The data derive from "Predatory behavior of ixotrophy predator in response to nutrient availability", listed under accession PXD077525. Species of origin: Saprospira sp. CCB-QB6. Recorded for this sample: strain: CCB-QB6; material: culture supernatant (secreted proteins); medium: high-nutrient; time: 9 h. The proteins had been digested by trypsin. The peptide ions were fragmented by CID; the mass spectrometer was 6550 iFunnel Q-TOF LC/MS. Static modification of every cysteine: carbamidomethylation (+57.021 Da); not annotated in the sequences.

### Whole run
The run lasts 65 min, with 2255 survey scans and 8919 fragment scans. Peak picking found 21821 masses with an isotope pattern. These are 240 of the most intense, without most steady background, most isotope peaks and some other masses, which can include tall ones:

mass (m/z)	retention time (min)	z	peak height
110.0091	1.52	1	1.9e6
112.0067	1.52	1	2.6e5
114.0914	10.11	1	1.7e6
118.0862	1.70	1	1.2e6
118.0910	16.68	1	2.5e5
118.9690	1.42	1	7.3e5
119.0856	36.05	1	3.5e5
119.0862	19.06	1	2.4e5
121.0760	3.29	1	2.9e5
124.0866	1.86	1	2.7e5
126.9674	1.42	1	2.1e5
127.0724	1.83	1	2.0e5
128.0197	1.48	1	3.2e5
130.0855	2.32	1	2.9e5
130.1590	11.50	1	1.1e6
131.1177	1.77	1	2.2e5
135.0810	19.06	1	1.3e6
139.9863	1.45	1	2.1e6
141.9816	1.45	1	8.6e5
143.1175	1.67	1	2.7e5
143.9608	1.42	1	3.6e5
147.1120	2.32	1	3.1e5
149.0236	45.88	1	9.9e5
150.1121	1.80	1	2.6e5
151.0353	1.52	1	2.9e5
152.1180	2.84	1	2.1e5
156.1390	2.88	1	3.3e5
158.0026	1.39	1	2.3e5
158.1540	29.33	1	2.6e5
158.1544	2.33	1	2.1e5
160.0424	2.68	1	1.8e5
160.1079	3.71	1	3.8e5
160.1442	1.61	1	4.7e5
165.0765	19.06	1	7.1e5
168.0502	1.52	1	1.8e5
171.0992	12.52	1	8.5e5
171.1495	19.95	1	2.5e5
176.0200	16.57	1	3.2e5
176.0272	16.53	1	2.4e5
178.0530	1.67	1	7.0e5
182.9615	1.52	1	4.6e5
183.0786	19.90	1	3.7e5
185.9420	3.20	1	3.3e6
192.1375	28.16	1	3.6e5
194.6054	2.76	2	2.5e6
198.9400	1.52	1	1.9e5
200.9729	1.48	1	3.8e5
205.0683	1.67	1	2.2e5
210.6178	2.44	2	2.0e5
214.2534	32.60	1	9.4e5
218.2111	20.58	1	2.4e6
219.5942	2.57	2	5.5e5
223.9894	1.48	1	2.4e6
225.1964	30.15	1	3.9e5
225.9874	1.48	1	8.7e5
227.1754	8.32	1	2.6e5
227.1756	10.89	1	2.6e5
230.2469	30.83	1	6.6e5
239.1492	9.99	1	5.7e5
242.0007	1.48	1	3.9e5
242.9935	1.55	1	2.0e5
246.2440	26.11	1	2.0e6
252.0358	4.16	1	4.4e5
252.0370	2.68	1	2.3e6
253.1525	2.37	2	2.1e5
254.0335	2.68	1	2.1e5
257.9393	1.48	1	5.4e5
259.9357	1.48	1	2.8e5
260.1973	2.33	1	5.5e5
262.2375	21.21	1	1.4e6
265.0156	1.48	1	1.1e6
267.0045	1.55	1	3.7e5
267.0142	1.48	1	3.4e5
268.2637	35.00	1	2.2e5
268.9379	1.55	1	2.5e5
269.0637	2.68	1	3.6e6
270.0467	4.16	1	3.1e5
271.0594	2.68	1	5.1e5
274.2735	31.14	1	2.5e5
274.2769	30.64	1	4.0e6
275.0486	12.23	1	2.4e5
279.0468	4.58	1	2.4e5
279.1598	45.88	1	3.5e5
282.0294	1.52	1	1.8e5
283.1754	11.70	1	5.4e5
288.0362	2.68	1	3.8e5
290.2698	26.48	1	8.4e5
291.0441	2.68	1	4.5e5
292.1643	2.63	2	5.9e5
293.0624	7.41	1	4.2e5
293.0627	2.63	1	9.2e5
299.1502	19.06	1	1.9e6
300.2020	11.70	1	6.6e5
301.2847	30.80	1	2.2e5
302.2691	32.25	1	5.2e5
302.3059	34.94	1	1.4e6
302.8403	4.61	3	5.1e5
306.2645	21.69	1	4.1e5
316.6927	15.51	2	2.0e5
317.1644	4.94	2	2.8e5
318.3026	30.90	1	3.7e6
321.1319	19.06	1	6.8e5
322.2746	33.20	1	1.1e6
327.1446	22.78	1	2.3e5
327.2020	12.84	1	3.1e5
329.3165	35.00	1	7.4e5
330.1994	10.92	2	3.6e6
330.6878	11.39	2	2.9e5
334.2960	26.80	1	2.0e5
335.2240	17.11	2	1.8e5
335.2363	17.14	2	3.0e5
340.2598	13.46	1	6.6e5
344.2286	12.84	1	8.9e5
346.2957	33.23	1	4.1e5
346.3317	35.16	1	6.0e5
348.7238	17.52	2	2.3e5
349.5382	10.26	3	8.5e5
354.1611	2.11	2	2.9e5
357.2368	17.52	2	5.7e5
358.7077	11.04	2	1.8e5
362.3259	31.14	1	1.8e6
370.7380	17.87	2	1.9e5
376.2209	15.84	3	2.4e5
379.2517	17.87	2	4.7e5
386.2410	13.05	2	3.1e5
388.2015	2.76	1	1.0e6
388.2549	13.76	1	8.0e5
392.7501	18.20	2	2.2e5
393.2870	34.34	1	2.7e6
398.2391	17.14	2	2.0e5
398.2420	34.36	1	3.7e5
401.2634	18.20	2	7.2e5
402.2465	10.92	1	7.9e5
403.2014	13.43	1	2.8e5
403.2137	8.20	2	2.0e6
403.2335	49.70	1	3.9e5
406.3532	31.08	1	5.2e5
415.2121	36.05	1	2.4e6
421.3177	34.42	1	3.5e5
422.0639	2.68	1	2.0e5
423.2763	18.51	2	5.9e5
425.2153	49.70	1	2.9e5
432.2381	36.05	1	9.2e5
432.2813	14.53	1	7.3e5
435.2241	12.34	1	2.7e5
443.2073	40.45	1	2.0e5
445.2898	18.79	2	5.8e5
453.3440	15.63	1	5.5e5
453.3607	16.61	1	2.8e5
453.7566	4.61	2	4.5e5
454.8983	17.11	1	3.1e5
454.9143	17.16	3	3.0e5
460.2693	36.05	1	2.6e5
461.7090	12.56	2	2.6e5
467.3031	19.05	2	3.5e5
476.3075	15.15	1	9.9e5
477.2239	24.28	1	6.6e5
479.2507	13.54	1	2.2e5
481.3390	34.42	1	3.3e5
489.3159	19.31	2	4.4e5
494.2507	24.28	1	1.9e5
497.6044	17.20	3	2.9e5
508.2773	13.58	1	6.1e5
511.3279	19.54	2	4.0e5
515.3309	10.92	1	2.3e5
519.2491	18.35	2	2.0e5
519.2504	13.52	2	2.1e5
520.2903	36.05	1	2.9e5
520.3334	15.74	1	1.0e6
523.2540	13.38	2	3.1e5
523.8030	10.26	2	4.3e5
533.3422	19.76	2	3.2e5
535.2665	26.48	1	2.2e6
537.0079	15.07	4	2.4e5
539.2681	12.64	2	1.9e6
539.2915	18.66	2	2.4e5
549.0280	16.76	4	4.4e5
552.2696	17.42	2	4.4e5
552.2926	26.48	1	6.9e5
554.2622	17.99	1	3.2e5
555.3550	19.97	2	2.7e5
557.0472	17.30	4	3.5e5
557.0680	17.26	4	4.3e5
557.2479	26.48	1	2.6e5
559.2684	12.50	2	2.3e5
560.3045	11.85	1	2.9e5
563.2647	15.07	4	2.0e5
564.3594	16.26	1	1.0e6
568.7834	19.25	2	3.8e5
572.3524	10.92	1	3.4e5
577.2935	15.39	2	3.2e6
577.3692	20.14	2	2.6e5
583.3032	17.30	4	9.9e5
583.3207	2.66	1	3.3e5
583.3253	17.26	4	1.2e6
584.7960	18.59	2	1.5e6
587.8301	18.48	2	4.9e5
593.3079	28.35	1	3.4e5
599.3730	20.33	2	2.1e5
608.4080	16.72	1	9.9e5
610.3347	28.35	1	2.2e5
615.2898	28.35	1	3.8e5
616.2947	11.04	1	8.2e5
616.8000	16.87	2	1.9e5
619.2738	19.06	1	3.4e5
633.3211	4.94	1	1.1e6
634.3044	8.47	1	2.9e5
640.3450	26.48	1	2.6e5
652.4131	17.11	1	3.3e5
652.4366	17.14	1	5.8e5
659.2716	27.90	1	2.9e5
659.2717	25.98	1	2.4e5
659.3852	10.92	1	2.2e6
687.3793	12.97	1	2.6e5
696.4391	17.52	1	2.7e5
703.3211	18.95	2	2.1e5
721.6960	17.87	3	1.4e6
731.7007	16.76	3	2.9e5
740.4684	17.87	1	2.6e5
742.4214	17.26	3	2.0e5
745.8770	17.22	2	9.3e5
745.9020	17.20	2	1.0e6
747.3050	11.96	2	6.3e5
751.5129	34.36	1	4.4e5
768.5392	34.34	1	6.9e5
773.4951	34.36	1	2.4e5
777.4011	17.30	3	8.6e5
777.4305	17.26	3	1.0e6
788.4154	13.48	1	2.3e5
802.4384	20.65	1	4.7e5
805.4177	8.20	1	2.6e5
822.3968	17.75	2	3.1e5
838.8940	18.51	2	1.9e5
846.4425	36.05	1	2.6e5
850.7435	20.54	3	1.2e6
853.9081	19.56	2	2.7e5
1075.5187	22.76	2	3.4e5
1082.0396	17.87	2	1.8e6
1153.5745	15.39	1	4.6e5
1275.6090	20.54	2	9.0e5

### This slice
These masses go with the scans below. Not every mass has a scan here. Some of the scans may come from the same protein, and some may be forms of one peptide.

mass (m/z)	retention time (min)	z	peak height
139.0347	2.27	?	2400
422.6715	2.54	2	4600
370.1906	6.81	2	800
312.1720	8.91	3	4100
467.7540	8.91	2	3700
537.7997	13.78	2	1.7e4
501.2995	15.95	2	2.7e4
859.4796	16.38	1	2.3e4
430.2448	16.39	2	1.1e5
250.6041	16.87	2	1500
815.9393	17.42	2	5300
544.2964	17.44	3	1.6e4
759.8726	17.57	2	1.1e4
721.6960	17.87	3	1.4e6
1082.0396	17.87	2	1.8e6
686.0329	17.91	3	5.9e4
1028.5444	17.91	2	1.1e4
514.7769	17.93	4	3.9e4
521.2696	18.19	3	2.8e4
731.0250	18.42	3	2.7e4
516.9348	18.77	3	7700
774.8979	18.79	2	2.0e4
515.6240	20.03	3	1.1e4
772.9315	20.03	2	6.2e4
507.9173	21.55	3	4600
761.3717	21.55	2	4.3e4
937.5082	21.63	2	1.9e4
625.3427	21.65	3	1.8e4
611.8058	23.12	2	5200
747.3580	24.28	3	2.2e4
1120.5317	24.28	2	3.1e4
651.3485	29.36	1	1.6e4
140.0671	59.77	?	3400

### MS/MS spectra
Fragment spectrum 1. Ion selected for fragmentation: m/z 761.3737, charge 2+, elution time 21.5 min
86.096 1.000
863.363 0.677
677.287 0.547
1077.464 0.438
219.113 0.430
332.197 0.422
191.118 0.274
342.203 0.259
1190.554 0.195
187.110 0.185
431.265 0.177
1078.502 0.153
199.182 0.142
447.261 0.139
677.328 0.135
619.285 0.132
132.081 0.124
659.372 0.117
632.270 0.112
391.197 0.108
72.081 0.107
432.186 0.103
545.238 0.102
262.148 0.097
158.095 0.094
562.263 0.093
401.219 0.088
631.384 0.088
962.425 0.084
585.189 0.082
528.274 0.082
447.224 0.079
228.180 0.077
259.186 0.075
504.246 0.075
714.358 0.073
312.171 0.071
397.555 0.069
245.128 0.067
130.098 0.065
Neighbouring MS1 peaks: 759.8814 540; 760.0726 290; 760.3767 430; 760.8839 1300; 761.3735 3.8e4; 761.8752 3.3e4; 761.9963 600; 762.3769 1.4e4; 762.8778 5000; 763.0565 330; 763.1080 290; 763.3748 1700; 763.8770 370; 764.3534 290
Putative peptide: FAILDVWN(deam)GNESR
Confidence: high
Protein: Cytoplasmic fibril protein (SGRA_1317, H6L5D8, Saprospira grandis)
Interpreted peaks: 262.148 (y2 +SR); 391.197 (y3 +E); 562.263 (y5 +GN); 677.287 (y6 +N(deam)); 863.363 (y7 +W); 432.186 (y7++); 962.425 (y8 +V); 1077.464 (y9 +D); 1190.554 (y10 +L); 219.113 (b2 +FA); 332.197 (b3 +I); 659.372 (b6 +LDV); 158.095 (y1-NH3); 245.128 (y2-NH3); 545.238 (y5-NH3); 191.118 (a2); 631.384 (a6); 342.203 (internal-ILD); 72.081 (immonium V); 86.096 (immonium L/I)

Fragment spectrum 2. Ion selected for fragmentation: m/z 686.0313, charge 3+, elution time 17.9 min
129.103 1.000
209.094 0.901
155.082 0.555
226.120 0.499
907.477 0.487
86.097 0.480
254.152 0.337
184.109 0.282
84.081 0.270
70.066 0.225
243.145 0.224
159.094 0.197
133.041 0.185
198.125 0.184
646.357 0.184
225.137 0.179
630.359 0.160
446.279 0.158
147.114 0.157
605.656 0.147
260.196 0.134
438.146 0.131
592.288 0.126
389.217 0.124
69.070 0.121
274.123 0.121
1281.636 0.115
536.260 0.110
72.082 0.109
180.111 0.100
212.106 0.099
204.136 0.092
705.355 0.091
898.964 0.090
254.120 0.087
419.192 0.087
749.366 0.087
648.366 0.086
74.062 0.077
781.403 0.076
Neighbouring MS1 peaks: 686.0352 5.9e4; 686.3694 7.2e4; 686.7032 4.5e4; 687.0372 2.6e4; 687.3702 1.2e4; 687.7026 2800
Putative peptide: NKPGVYTKVCNYVSWIK
Confidence: fairly high
Protein: Serine protease 1 (PRSS1, P00760, Bos taurus), a common contaminant
Interpreted peaks: 147.114 (y1 +K); 74.062 (y1++); 260.196 (y2 +I); 446.279 (y3 +W); 907.477 (y15++); 243.145 (b2 +NK); 129.103 (y1-H2O); 389.217 (y6-H2O++); 898.964 (y15-NH3++); 225.137 (b2-H2O); 226.120 (b2-NH3); 254.152 (internal-PGV); 438.146 (internal-CNY); 646.357 (internal-PGVYTK); 70.066 (immonium P); 72.082 (immonium V); 84.081 (immonium K-NH3); 86.097 (immonium L/I); 159.094 (immonium W)

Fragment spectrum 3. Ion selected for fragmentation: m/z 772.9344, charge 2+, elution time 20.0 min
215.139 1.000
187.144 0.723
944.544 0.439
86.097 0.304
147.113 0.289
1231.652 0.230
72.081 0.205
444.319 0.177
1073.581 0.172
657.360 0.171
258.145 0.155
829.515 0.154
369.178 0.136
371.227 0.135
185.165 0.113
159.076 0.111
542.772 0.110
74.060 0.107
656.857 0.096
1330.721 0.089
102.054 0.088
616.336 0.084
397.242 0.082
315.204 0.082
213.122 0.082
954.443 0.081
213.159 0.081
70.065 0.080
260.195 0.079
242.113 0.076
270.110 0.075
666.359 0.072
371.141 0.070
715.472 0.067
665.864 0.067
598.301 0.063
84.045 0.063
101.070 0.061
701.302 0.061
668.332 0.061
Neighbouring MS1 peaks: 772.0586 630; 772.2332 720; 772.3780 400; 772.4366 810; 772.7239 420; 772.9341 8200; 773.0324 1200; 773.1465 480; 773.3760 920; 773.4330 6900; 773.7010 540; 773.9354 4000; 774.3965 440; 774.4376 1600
Putative peptide: TLVGTEN(deam)GGGITALLK
Confidence: high
Protein: a variant or close relative of Cytoplasmic fibril protein (SGRA_1317, H6L5D8, Saprospira grandis)
Interpreted peaks: 147.113 (y1 +K); 260.195 (y2 +L); 444.319 (y4 +AL); 715.472 (y7 +GIT); 829.515 (y9 +GG); 944.544 (y10 +N(deam)); 1073.581 (y11 +E); 1231.652 (y13 +GT); 616.336 (y13++); 1330.721 (y14 +V); 665.864 (y14++); 215.139 (b2 +TL); 371.227 (b4 +VG); 656.857 (y14-H2O++); 657.360 (y14-NH3++); 74.060 (a1); 187.144 (a2); 159.076 (internal-GT); 185.165 (internal-LV-CO); 213.159 (internal-LV); 258.145 (internal-VGT); 72.081 (immonium V); 84.045 (immonium E-H2O); 86.097 (immonium L/I); 102.054 (immonium E)

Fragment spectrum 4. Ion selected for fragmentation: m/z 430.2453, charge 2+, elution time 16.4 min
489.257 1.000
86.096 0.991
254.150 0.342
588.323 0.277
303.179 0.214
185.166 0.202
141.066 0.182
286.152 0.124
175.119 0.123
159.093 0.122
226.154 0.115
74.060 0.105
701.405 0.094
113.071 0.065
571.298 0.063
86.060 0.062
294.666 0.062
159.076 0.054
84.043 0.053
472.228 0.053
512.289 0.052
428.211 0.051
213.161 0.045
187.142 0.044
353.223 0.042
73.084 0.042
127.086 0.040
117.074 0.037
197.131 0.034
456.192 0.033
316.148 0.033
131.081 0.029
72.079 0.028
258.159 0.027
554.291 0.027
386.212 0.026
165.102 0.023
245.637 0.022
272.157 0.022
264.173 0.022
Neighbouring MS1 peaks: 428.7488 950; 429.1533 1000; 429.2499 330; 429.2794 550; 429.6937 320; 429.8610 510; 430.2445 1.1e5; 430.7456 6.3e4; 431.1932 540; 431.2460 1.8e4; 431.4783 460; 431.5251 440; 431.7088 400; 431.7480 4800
Putative peptide: GTLVWGAR
Confidence: high
Protein: Cytoplasmic fibril protein (SGRA_1317, H6L5D8, Saprospira grandis)
Interpreted peaks: 175.119 (y1 +R); 303.179 (y3 +GA); 489.257 (y4 +W); 588.323 (y5 +V); 294.666 (y5++); 701.405 (y6 +L); 159.076 (b2 +GT); 272.157 (b3 +L); 286.152 (y3-NH3); 472.228 (y4-NH3); 571.298 (y5-NH3); 141.066 (b2-H2O); 254.150 (b3-H2O); 353.223 (b4-H2O); 131.081 (a2); 185.166 (internal-LV-CO); 213.161 (internal-LV); 72.079 (immonium V); 74.060 (immonium T); 86.096 (immonium L/I); 159.093 (immonium W)

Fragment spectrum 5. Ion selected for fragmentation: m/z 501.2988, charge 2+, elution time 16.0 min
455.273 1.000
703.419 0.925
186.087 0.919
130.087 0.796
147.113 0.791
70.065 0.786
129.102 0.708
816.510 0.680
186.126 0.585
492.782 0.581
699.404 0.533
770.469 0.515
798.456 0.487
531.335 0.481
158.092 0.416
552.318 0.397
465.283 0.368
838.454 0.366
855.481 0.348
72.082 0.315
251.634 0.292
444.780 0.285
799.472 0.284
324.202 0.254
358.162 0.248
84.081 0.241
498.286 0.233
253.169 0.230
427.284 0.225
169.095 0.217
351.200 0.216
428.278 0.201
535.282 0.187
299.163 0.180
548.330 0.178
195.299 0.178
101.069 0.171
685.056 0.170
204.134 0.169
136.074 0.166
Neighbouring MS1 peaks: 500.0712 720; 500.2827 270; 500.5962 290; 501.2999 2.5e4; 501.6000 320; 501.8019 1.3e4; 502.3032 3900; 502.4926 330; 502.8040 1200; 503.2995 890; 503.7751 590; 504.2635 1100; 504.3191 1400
Putative peptide: NAIRPFVGK
Confidence: high
Protein: Cytoplasmic fibril protein (SGRA_1317, H6L5D8, Saprospira grandis)
Interpreted peaks: 147.113 (y1 +K); 204.134 (y2 +G); 703.419 (y6); 816.510 (y7 +I); 186.087 (b2 +NA); 455.273 (b4 +IR); 552.318 (b5 +P); 699.404 (b6 +F); 798.456 (b7 +V); 855.481 (b8 +G); 129.102 (y1-H2O); 130.087 (y1-NH3); 799.472 (y7-NH3); 838.454 (b8-NH3); 158.092 (a2); 770.469 (a7); 492.782 (prec-NH3++); 70.065 (immonium P); 72.082 (immonium V); 84.081 (immonium K-NH3)

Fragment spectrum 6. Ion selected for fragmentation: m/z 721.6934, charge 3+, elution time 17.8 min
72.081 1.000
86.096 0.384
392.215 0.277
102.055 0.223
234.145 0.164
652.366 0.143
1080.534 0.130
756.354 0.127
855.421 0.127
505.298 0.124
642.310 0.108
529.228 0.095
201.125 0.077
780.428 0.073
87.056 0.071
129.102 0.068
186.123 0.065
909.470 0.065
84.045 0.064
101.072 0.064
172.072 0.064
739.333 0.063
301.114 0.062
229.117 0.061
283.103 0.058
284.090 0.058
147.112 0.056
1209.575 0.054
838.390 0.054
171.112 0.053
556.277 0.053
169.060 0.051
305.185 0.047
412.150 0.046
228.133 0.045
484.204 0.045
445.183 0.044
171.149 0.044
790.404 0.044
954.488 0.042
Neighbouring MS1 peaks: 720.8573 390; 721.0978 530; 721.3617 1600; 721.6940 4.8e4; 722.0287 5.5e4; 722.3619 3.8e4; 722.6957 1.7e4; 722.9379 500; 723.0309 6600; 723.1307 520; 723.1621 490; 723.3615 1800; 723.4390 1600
Putative peptide: LGEDNINVVEGNEQFISASK
Confidence: high
Protein: Serine protease 1 (PRSS1, P00760, Bos taurus), a common contaminant
Interpreted peaks: 147.112 (y1 +K); 234.145 (y2 +S); 305.185 (y3 +A); 392.215 (y4 +S); 505.298 (y5 +I); 652.366 (y6 +F); 780.428 (y7 +Q); 909.470 (y8 +E); 1080.534 (y10 +GN); 1209.575 (y11 +E); 171.112 (b2 +LG); 529.228 (b5 +EDN); 642.310 (b6 +I); 756.354 (b7 +N); 855.421 (b8 +V); 954.488 (b9 +V); 129.102 (y1-H2O); 739.333 (b7-NH3); 838.390 (b8-NH3); 172.072 (internal-GN); 201.125 (internal-IS); 228.133 (internal-NI); 229.117 (internal-VE); 283.103 (internal-EGN-H2O); 301.114 (internal-EGN); 72.081 (immonium V); 84.045 (immonium E-H2O); 86.096 (immonium L/I); 87.056 (immonium N); 101.072 (immonium Q); 102.055 (immonium E)

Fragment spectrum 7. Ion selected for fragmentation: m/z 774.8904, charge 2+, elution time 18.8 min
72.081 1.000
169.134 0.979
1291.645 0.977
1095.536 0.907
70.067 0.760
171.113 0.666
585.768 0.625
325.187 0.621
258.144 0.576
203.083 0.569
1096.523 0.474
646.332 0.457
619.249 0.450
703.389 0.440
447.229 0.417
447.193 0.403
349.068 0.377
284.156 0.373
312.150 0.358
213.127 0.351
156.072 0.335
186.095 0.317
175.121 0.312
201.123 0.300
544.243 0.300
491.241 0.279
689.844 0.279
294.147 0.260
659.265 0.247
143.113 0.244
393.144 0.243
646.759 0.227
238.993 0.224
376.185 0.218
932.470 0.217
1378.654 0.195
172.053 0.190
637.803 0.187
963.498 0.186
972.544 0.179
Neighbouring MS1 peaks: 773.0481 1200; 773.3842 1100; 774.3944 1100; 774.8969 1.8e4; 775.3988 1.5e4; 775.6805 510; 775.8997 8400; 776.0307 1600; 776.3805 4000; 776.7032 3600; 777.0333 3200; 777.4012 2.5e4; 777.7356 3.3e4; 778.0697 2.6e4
Putative peptide: AVSPVYNDVLGQMR
Confidence: fairly high
Protein: Cytoplasmic fibril protein (SGRA_1317, H6L5D8, Saprospira grandis)
Interpreted peaks: 175.121 (y1 +R); 491.241 (y4 +GQM); 703.389 (y6 +VL); 932.470 (y8 +ND); 1095.536 (y9 +Y); 1291.645 (y11 +PV); 646.332 (y11++); 1378.654 (y12 +S); 689.844 (y12++); 171.113 (b2 +AV); 258.144 (b3 +S); 637.803 (y11-NH3++); 393.144 (internal-YND); 447.229 (internal-SPVY); 70.067 (immonium P); 72.081 (immonium V)

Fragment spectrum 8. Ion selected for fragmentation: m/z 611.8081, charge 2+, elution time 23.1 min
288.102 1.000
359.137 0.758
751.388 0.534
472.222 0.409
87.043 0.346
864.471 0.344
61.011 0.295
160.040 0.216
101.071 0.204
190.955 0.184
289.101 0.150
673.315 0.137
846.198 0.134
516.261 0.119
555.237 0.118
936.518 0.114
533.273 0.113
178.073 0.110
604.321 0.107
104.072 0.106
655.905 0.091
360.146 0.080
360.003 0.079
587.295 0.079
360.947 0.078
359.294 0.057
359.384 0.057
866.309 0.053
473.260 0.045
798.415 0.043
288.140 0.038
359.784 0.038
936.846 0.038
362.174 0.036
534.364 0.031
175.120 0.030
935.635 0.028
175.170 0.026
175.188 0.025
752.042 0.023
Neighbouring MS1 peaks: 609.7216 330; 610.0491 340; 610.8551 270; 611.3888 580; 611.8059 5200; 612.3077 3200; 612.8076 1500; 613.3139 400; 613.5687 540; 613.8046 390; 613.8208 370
Putative peptide: (fo)-MQALFAPGGFR
Confidence: fairly high
Protein: MAM domain-containing protein (SGRA_0782, H6L1Y3, Saprospira grandis)
Interpreted peaks: 175.120 (y1 +R); 533.273 (y5); 604.321 (y6 +A); 751.388 (y7 +F); 864.471 (y8 +L); 160.040 (b1 +(fo)-M); 288.102 (b2 +Q); 359.137 (b3 +A); 472.222 (b4 +L); 516.261 (y5-NH3); 587.295 (y6-NH3); 673.315 (b6-NH3); 101.071 (immonium Q)

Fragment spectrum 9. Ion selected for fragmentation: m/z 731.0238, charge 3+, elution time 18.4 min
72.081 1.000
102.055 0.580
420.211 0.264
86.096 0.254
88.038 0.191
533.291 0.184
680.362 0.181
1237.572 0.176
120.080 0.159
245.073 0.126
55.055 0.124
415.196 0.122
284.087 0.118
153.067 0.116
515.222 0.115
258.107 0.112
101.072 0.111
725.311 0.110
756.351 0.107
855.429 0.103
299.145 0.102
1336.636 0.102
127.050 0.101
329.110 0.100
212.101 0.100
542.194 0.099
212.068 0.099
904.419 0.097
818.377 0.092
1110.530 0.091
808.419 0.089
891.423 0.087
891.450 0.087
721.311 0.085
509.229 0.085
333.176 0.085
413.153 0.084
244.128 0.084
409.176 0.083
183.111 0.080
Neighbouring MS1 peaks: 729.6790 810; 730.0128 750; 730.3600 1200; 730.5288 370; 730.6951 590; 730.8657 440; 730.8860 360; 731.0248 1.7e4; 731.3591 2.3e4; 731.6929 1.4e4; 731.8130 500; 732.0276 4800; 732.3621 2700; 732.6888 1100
Putative peptide: LGEDNINVVEGNEQFISAS(fo)K
Confidence: low
Protein: Serine protease 1 (PRSS1, P00760, Bos taurus), a common contaminant, if the peptide is right
Interpreted peaks: 333.176 (y3 +AS(fo)K); 420.211 (y4 +S); 533.291 (y5 +I); 680.362 (y6 +F); 808.419 (y7 +Q); 1237.572 (y11); 1336.636 (y12 +V); 756.351 (b7); 855.429 (b8 +V); 244.128 (y2-H2O); 258.107 (internal-EQ); 72.081 (immonium V); 86.096 (immonium L/I); 88.038 (immonium D); 101.072 (immonium Q); 102.055 (immonium E); 120.080 (immonium F)

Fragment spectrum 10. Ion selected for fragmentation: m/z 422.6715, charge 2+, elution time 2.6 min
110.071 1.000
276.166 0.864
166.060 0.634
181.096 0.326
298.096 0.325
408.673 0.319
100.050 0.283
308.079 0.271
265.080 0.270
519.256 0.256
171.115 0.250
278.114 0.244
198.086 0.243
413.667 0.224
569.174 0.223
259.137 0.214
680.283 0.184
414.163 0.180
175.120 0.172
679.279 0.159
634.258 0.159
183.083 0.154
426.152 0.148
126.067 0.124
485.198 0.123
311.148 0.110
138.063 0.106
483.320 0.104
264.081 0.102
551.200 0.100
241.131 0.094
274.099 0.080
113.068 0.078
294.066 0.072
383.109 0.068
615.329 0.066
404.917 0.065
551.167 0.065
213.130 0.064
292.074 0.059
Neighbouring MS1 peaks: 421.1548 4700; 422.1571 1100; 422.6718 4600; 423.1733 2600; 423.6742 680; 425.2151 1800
Putative peptide: (fo)-HCGADTR
Confidence: fairly high
Protein: Cytoplasmic fibril protein (SGRA_1317, H6L5D8, Saprospira grandis)
Interpreted peaks: 175.120 (y1 +R); 276.166 (y2 +T); 519.256 (y5 +GAD); 679.279 (y6 +C); 166.060 (b1 +(fo)-H); 383.109 (b3 +CG); 569.174 (b5 +AD); 259.137 (y2-NH3); 308.079 (b2-H2O); 551.167 (b5-H2O); 298.096 (a2); 413.667 (prec-H2O++); 414.163 (prec-NH3++); 110.071 (immonium H)

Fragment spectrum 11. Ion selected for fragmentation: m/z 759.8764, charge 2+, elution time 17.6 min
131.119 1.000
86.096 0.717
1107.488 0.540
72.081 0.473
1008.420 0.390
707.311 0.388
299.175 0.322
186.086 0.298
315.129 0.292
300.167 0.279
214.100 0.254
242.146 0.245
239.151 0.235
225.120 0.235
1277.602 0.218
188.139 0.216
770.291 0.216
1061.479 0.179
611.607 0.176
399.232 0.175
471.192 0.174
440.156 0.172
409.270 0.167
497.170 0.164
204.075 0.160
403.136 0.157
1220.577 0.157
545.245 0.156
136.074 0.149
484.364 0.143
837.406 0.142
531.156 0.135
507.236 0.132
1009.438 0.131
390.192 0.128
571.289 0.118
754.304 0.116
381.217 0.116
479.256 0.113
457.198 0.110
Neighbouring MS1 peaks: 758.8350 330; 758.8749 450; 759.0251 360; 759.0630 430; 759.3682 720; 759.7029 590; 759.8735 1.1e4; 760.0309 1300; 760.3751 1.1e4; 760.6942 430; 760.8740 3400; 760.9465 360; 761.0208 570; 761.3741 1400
Putative peptide: LQGIVS(fo)WGSGCAQK
Confidence: low
Protein: Serine protease 1 (PRSS1, P00760, Bos taurus), a common contaminant, if the peptide is right
Interpreted peaks: 707.311 (y7); 1008.420 (y9 +S(fo)W); 1107.488 (y10 +V); 1220.577 (y11 +I); 1277.602 (y12 +G); 242.146 (b2 +LQ); 299.175 (b3 +G); 545.245 (y10-H2O++); 225.120 (b2-NH3); 72.081 (immonium V); 86.096 (immonium L/I)

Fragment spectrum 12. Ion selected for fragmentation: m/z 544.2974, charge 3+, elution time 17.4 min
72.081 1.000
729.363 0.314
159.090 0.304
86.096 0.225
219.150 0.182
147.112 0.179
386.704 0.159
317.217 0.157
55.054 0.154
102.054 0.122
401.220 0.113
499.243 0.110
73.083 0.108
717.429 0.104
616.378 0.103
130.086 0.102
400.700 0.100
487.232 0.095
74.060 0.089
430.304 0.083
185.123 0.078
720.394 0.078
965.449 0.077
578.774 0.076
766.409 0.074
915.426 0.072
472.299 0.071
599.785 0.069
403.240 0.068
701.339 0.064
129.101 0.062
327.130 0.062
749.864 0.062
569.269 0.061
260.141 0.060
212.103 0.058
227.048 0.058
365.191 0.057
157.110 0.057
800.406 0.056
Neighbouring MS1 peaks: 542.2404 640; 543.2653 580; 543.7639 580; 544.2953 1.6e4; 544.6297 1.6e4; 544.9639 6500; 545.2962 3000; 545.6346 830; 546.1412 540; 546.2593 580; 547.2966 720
Putative peptide: VFRPNDANTWIAVK
Confidence: high
Protein: Cytoplasmic fibril protein (SGRA_1317, H6L5D8, Saprospira grandis)
Interpreted peaks: 147.112 (y1 +K); 74.060 (y1++); 317.217 (y3 +AV); 430.304 (y4 +I); 616.378 (y5 +W); 717.429 (y6 +T); 766.409 (y13++); 403.240 (b3 +VFR); 729.363 (b6 +PND); 365.191 (b6++); 800.406 (b7 +A); 400.700 (b7++); 129.101 (y1-H2O); 130.086 (y1-NH3); 499.243 (b9-H2O++); 219.150 (a2); 212.103 (internal-PN); 327.130 (internal-PND); 401.220 (internal-TWI); 72.081 (immonium V); 86.096 (immonium L/I); 159.090 (immonium W)

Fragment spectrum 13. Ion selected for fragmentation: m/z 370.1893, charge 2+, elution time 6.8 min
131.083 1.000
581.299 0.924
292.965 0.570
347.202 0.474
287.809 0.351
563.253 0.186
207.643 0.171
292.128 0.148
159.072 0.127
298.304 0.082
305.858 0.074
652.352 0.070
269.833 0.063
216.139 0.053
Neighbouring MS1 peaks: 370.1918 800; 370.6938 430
Putative peptide: SAAYATR
Confidence: fairly high
Protein: S-adenosylmethionine synthase (metK, J1I2I1, Saprospira grandis)
Interpreted peaks: 347.202 (y3 +ATR); 581.299 (y5 +AY); 652.352 (y6 +A); 131.083 (a2)

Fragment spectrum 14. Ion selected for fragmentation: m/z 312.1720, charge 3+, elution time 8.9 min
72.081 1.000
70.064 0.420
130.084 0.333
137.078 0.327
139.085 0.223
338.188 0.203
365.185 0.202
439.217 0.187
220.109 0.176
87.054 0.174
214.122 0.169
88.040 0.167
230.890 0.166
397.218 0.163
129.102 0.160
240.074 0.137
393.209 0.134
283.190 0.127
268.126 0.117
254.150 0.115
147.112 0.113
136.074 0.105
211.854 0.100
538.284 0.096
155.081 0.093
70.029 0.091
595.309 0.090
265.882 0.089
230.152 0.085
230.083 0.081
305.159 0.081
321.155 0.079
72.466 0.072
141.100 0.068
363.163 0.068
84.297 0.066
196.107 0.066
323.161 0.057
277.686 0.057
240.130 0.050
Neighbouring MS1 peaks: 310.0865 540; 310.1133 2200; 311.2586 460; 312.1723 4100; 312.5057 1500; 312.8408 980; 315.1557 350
Putative peptide: NKPGVYT(fo)K
Confidence: fairly high
Protein: Serine protease 1 (PRSS1, P00760, Bos taurus), a common contaminant
Interpreted peaks: 147.112 (y1 +K); 439.217 (y3 +YT(fo)); 220.109 (y3++); 538.284 (y4 +V); 595.309 (y5 +G); 397.218 (b4); 129.102 (y1-H2O); 130.084 (y1-NH3); 240.130 (b5-NH3++); 87.054 (a1); 155.081 (internal-PG); 254.150 (internal-PGV); 70.064 (immonium P); 72.081 (immonium V); 136.074 (immonium Y)

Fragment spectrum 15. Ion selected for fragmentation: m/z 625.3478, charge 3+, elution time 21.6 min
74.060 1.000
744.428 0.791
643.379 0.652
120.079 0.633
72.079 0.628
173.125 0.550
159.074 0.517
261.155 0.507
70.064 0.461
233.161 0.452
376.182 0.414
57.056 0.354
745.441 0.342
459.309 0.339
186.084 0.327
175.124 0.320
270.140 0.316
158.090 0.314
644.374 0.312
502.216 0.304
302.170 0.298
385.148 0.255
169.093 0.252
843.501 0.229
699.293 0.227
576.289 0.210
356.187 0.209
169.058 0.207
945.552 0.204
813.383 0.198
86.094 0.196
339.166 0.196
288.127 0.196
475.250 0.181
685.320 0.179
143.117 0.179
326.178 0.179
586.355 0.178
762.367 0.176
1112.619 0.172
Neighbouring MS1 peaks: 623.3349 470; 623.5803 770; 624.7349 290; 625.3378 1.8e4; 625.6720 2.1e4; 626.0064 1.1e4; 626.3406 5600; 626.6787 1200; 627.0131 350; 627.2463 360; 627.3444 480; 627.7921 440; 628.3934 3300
Putative peptide: FIDWTVPTAVTGQGLIR
Confidence: fairly high
Interpreted peaks: 586.355 (y5); 643.379 (y6 +G); 744.428 (y7 +T); 843.501 (y8 +V); 1112.619 (y11 +PTA); 261.155 (b2 +FI); 376.182 (b3 +D); 762.367 (b6 +WTV); 158.090 (y1-NH3); 233.161 (a2); 270.140 (internal-PTA); 356.187 (internal-GQGL); 70.064 (immonium P); 72.079 (immonium V); 74.060 (immonium T); 86.094 (immonium L/I); 120.079 (immonium F)

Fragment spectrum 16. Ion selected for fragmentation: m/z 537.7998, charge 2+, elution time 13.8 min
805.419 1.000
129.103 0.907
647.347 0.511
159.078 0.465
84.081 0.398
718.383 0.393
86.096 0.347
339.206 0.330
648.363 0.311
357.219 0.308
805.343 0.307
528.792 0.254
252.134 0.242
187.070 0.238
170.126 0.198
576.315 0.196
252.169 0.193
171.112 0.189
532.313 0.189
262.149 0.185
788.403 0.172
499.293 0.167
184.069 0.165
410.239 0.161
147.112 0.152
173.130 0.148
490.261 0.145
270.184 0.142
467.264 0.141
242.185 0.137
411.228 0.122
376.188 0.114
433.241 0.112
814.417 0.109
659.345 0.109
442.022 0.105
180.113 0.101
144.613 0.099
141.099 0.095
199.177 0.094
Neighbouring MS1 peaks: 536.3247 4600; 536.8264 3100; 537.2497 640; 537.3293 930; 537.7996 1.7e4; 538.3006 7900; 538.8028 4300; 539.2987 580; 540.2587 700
Putative peptide: (fo)-LKSAASLNSR
Confidence: fairly high
Protein: Serine protease 1 (PRSS1, P00760, Bos taurus), a common contaminant
Interpreted peaks: 262.149 (y2 +SR); 376.188 (y3 +N); 576.315 (y5 +SL); 647.347 (y6 +A); 718.383 (y7 +A); 805.419 (y8 +S); 467.264 (y9++ +K); 270.184 (b2 +(fo)-LK); 357.219 (b3 +S); 499.293 (b5 +AA); 788.403 (y8-NH3); 252.169 (b2-H2O); 339.206 (b3-H2O); 410.239 (b4-H2O); 411.228 (b4-NH3); 242.185 (a2); 528.792 (prec-H2O++); 159.078 (internal-SA); 84.081 (immonium K-NH3); 86.096 (immonium L/I)

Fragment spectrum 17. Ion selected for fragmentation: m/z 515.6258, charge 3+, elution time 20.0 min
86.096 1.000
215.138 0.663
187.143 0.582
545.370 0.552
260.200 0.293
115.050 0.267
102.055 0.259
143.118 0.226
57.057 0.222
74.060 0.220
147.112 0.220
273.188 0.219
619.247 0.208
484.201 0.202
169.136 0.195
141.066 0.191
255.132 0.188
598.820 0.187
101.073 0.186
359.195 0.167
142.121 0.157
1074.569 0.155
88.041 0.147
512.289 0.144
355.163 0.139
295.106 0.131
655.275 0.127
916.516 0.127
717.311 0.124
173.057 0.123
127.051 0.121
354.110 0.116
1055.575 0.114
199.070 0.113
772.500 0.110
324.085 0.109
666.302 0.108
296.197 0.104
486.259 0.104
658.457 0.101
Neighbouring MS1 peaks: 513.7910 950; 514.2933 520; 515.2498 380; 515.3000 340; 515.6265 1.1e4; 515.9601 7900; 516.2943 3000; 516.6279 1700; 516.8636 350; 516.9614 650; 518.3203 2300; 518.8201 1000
Same neutral mass as scan 3, in a different charge state and at about the same time. Shared peaks include scan 3's b2, y1 and y2.
Putative peptide: TLVGTEN(deam)GGGITALLK
Confidence: medium
Protein: a variant or close relative of Cytoplasmic fibril protein (SGRA_1317, H6L5D8, Saprospira grandis), if the peptide is right
Interpreted peaks: 147.112 (y1 +K); 74.060 (y1++); 260.200 (y2 +L); 187.143 (y3++ +L); 545.370 (y5 +TA); 273.188 (y5++); 658.457 (y6 +I); 772.500 (y8 +GG); 215.138 (b2 +TL); 1055.575 (y11-H2O); 296.197 (b3-H2O); 115.050 (internal-GG); 173.057 (internal-N(deam)G); 86.096 (immonium L/I); 102.055 (immonium E)

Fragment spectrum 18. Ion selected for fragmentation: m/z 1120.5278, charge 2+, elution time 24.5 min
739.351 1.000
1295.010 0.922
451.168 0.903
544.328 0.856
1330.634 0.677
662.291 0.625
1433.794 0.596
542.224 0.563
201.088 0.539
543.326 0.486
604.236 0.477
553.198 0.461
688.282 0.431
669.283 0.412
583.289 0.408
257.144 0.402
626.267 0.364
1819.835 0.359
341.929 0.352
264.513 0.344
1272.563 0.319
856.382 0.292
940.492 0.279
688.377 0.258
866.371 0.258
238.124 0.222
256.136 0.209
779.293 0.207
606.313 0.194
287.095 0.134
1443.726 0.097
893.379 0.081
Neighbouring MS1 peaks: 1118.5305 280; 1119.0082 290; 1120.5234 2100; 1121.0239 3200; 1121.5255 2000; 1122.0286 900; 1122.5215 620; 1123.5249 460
Putative peptide: EAYGN(deam)NFLDFGAAYYPWLK
Confidence: low
Competing matches: EAYGNN(deam)FLDFGAAYYPWLK - very low; EAYGNNFLDFGAAYYPWLK selected as M+1 - very low
Protein: Cytoplasmic fibril protein (SGRA_1317, H6L5D8, Saprospira grandis)
Interpreted peaks, assuming the first: 543.326 (y4); 940.492 (y7 +AYY); 1330.634 (y11); 1443.726 (y12 +L); 1819.835 (y15 +N(deam)NF); 201.088 (b2 +EA); 779.293 (b7-H2O); 893.379 (b8-NH3)

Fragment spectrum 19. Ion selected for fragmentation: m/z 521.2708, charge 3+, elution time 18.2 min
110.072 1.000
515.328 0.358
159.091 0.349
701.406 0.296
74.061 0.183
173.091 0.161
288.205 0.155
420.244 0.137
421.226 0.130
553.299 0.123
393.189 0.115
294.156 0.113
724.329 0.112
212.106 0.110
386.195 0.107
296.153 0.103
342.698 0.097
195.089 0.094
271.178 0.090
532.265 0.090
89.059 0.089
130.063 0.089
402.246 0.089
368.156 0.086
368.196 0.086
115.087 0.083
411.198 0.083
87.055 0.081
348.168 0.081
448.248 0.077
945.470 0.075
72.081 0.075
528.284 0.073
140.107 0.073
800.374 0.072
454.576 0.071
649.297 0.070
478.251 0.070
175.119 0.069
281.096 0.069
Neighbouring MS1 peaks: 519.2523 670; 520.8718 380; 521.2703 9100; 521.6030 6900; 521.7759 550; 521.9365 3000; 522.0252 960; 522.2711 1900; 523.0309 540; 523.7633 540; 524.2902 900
Putative peptide: TAT(fo)HEVGHWLNLR
Confidence: very low
Competing matches: (fo)-TATHEVGHWLNLR - very low
Protein: MAM domain-containing protein (SGRA_0782, H6L1Y3, Saprospira grandis), if the peptide is right
Interpreted peaks, assuming the first: 175.119 (y1 +R); 288.205 (y2 +L); 402.246 (y3 +N); 515.328 (y4 +L); 701.406 (y5 +W); 448.248 (y7++ +GH); 173.091 (b2 +TA); 724.329 (b7); 271.178 (y2-NH3); 342.698 (y5-NH3++); 553.299 (y9-H2O++); 649.297 (b6-H2O); 74.061 (a1); 195.089 (internal-GH); 294.156 (internal-VGH); 72.081 (immonium V); 87.055 (immonium N); 110.072 (immonium H); 159.091 (immonium W)

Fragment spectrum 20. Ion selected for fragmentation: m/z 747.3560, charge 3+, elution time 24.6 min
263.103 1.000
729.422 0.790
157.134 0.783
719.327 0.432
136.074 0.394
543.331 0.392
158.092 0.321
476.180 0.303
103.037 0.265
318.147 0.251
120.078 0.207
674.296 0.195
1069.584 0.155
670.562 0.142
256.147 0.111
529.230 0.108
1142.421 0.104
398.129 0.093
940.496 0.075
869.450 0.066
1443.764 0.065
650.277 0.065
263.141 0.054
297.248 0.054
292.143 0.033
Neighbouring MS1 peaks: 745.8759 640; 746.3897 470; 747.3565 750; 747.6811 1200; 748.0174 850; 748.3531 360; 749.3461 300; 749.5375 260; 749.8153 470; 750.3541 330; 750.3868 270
Putative peptide: EAYGNNFLDFGAAYYPWLK selected as M+1
Confidence: low
Protein: Cytoplasmic fibril protein (SGRA_1317, H6L5D8, Saprospira grandis), if the peptide is right
Interpreted peaks: 543.331 (y4); 869.450 (y6 +YY); 940.496 (y7 +A); 120.078 (immonium F); 136.074 (immonium Y)

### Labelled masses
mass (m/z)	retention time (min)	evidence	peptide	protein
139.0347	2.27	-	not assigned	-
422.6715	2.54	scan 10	(fo)-HCGADTR	Cytoplasmic fibril protein (H6L5D8)
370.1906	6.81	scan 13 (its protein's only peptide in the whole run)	SAAYATR	metK (rests on one peptide)
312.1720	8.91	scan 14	NKPGVYT(fo)K	PRSS1 of Bos taurus, a contaminant
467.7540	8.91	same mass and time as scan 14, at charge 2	NKPGVYT(fo)K	PRSS1 of Bos taurus, a contaminant
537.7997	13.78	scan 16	(fo)-LKSAASLNSR	PRSS1 of Bos taurus, a contaminant
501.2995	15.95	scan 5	NAIRPFVGK	Cytoplasmic fibril protein (H6L5D8)
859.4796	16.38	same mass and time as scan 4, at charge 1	GTLVWGAR	Cytoplasmic fibril protein (H6L5D8)
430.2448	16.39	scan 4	GTLVWGAR	Cytoplasmic fibril protein (H6L5D8)
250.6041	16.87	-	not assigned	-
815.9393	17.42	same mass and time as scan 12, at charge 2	VFRPNDANTWIAVK	Cytoplasmic fibril protein (H6L5D8)
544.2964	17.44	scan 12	VFRPNDANTWIAVK	Cytoplasmic fibril protein (H6L5D8)
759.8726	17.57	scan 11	LQGIVS(fo)WGSGCAQK (only a guess)	PRSS1 of Bos taurus, a contaminant, if the peptide is right
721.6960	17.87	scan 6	LGEDNINVVEGNEQFISASK	PRSS1 of Bos taurus, a contaminant
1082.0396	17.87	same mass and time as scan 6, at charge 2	LGEDNINVVEGNEQFISASK	PRSS1 of Bos taurus, a contaminant
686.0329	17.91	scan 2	NKPGVYTKVCNYVSWIK	PRSS1 of Bos taurus, a contaminant
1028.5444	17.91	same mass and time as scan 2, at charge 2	NKPGVYTKVCNYVSWIK	PRSS1 of Bos taurus, a contaminant
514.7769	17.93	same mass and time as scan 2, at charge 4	NKPGVYTKVCNYVSWIK	PRSS1 of Bos taurus, a contaminant
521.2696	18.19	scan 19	TAT(fo)HEVGHWLNLR (only a guess)	MAM domain-containing protein (H6L1Y3), if the peptide is right
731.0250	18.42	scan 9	LGEDNINVVEGNEQFISAS(fo)K (only a guess)	PRSS1 of Bos taurus, a contaminant, if the peptide is right
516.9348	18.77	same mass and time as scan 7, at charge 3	AVSPVYNDVLGQMR	Cytoplasmic fibril protein (H6L5D8)
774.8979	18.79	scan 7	AVSPVYNDVLGQMR	Cytoplasmic fibril protein (H6L5D8)
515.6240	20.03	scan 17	TLVGTEN(deam)GGGITALLK (uncertain)	a variant or close relative of Cytoplasmic fibril protein (H6L5D8), if the peptide is right
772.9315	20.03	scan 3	TLVGTEN(deam)GGGITALLK	a variant or close relative of Cytoplasmic fibril protein (H6L5D8)
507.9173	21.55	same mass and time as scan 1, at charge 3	FAILDVWN(deam)GNESR	Cytoplasmic fibril protein (H6L5D8)
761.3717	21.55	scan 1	FAILDVWN(deam)GNESR	Cytoplasmic fibril protein (H6L5D8)
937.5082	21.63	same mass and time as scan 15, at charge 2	FIDWTVPTAVTGQGLIR	-
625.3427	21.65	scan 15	FIDWTVPTAVTGQGLIR	-
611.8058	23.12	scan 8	(fo)-MQALFAPGGFR	MAM domain-containing protein (H6L1Y3)
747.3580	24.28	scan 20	EAYGNNFLDFGAAYYPWLK selected as M+1 (uncertain)	Cytoplasmic fibril protein (H6L5D8), if the peptide is right
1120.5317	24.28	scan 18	EAYGN(deam)NFLDFGAAYYPWLK (uncertain)	Cytoplasmic fibril protein (H6L5D8)
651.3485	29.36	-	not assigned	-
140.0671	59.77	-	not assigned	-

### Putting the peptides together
- Scans 1, 3, 4, 5, 7, 10, 12 and 18: 8 peptides of Cytoplasmic fibril protein (SGRA_1317, H6L5D8, Saprospira grandis) or of its close relatives. Scans 17 and 20 may belong here too.
- Scans 2, 6, 14 and 16: 4 peptides of Serine protease 1 (PRSS1, P00760, Bos taurus), a common contaminant. These scans cover residues 73-92, 113-122 and 224-240 of its 246 residues. Scans 9 and 11 may belong here too.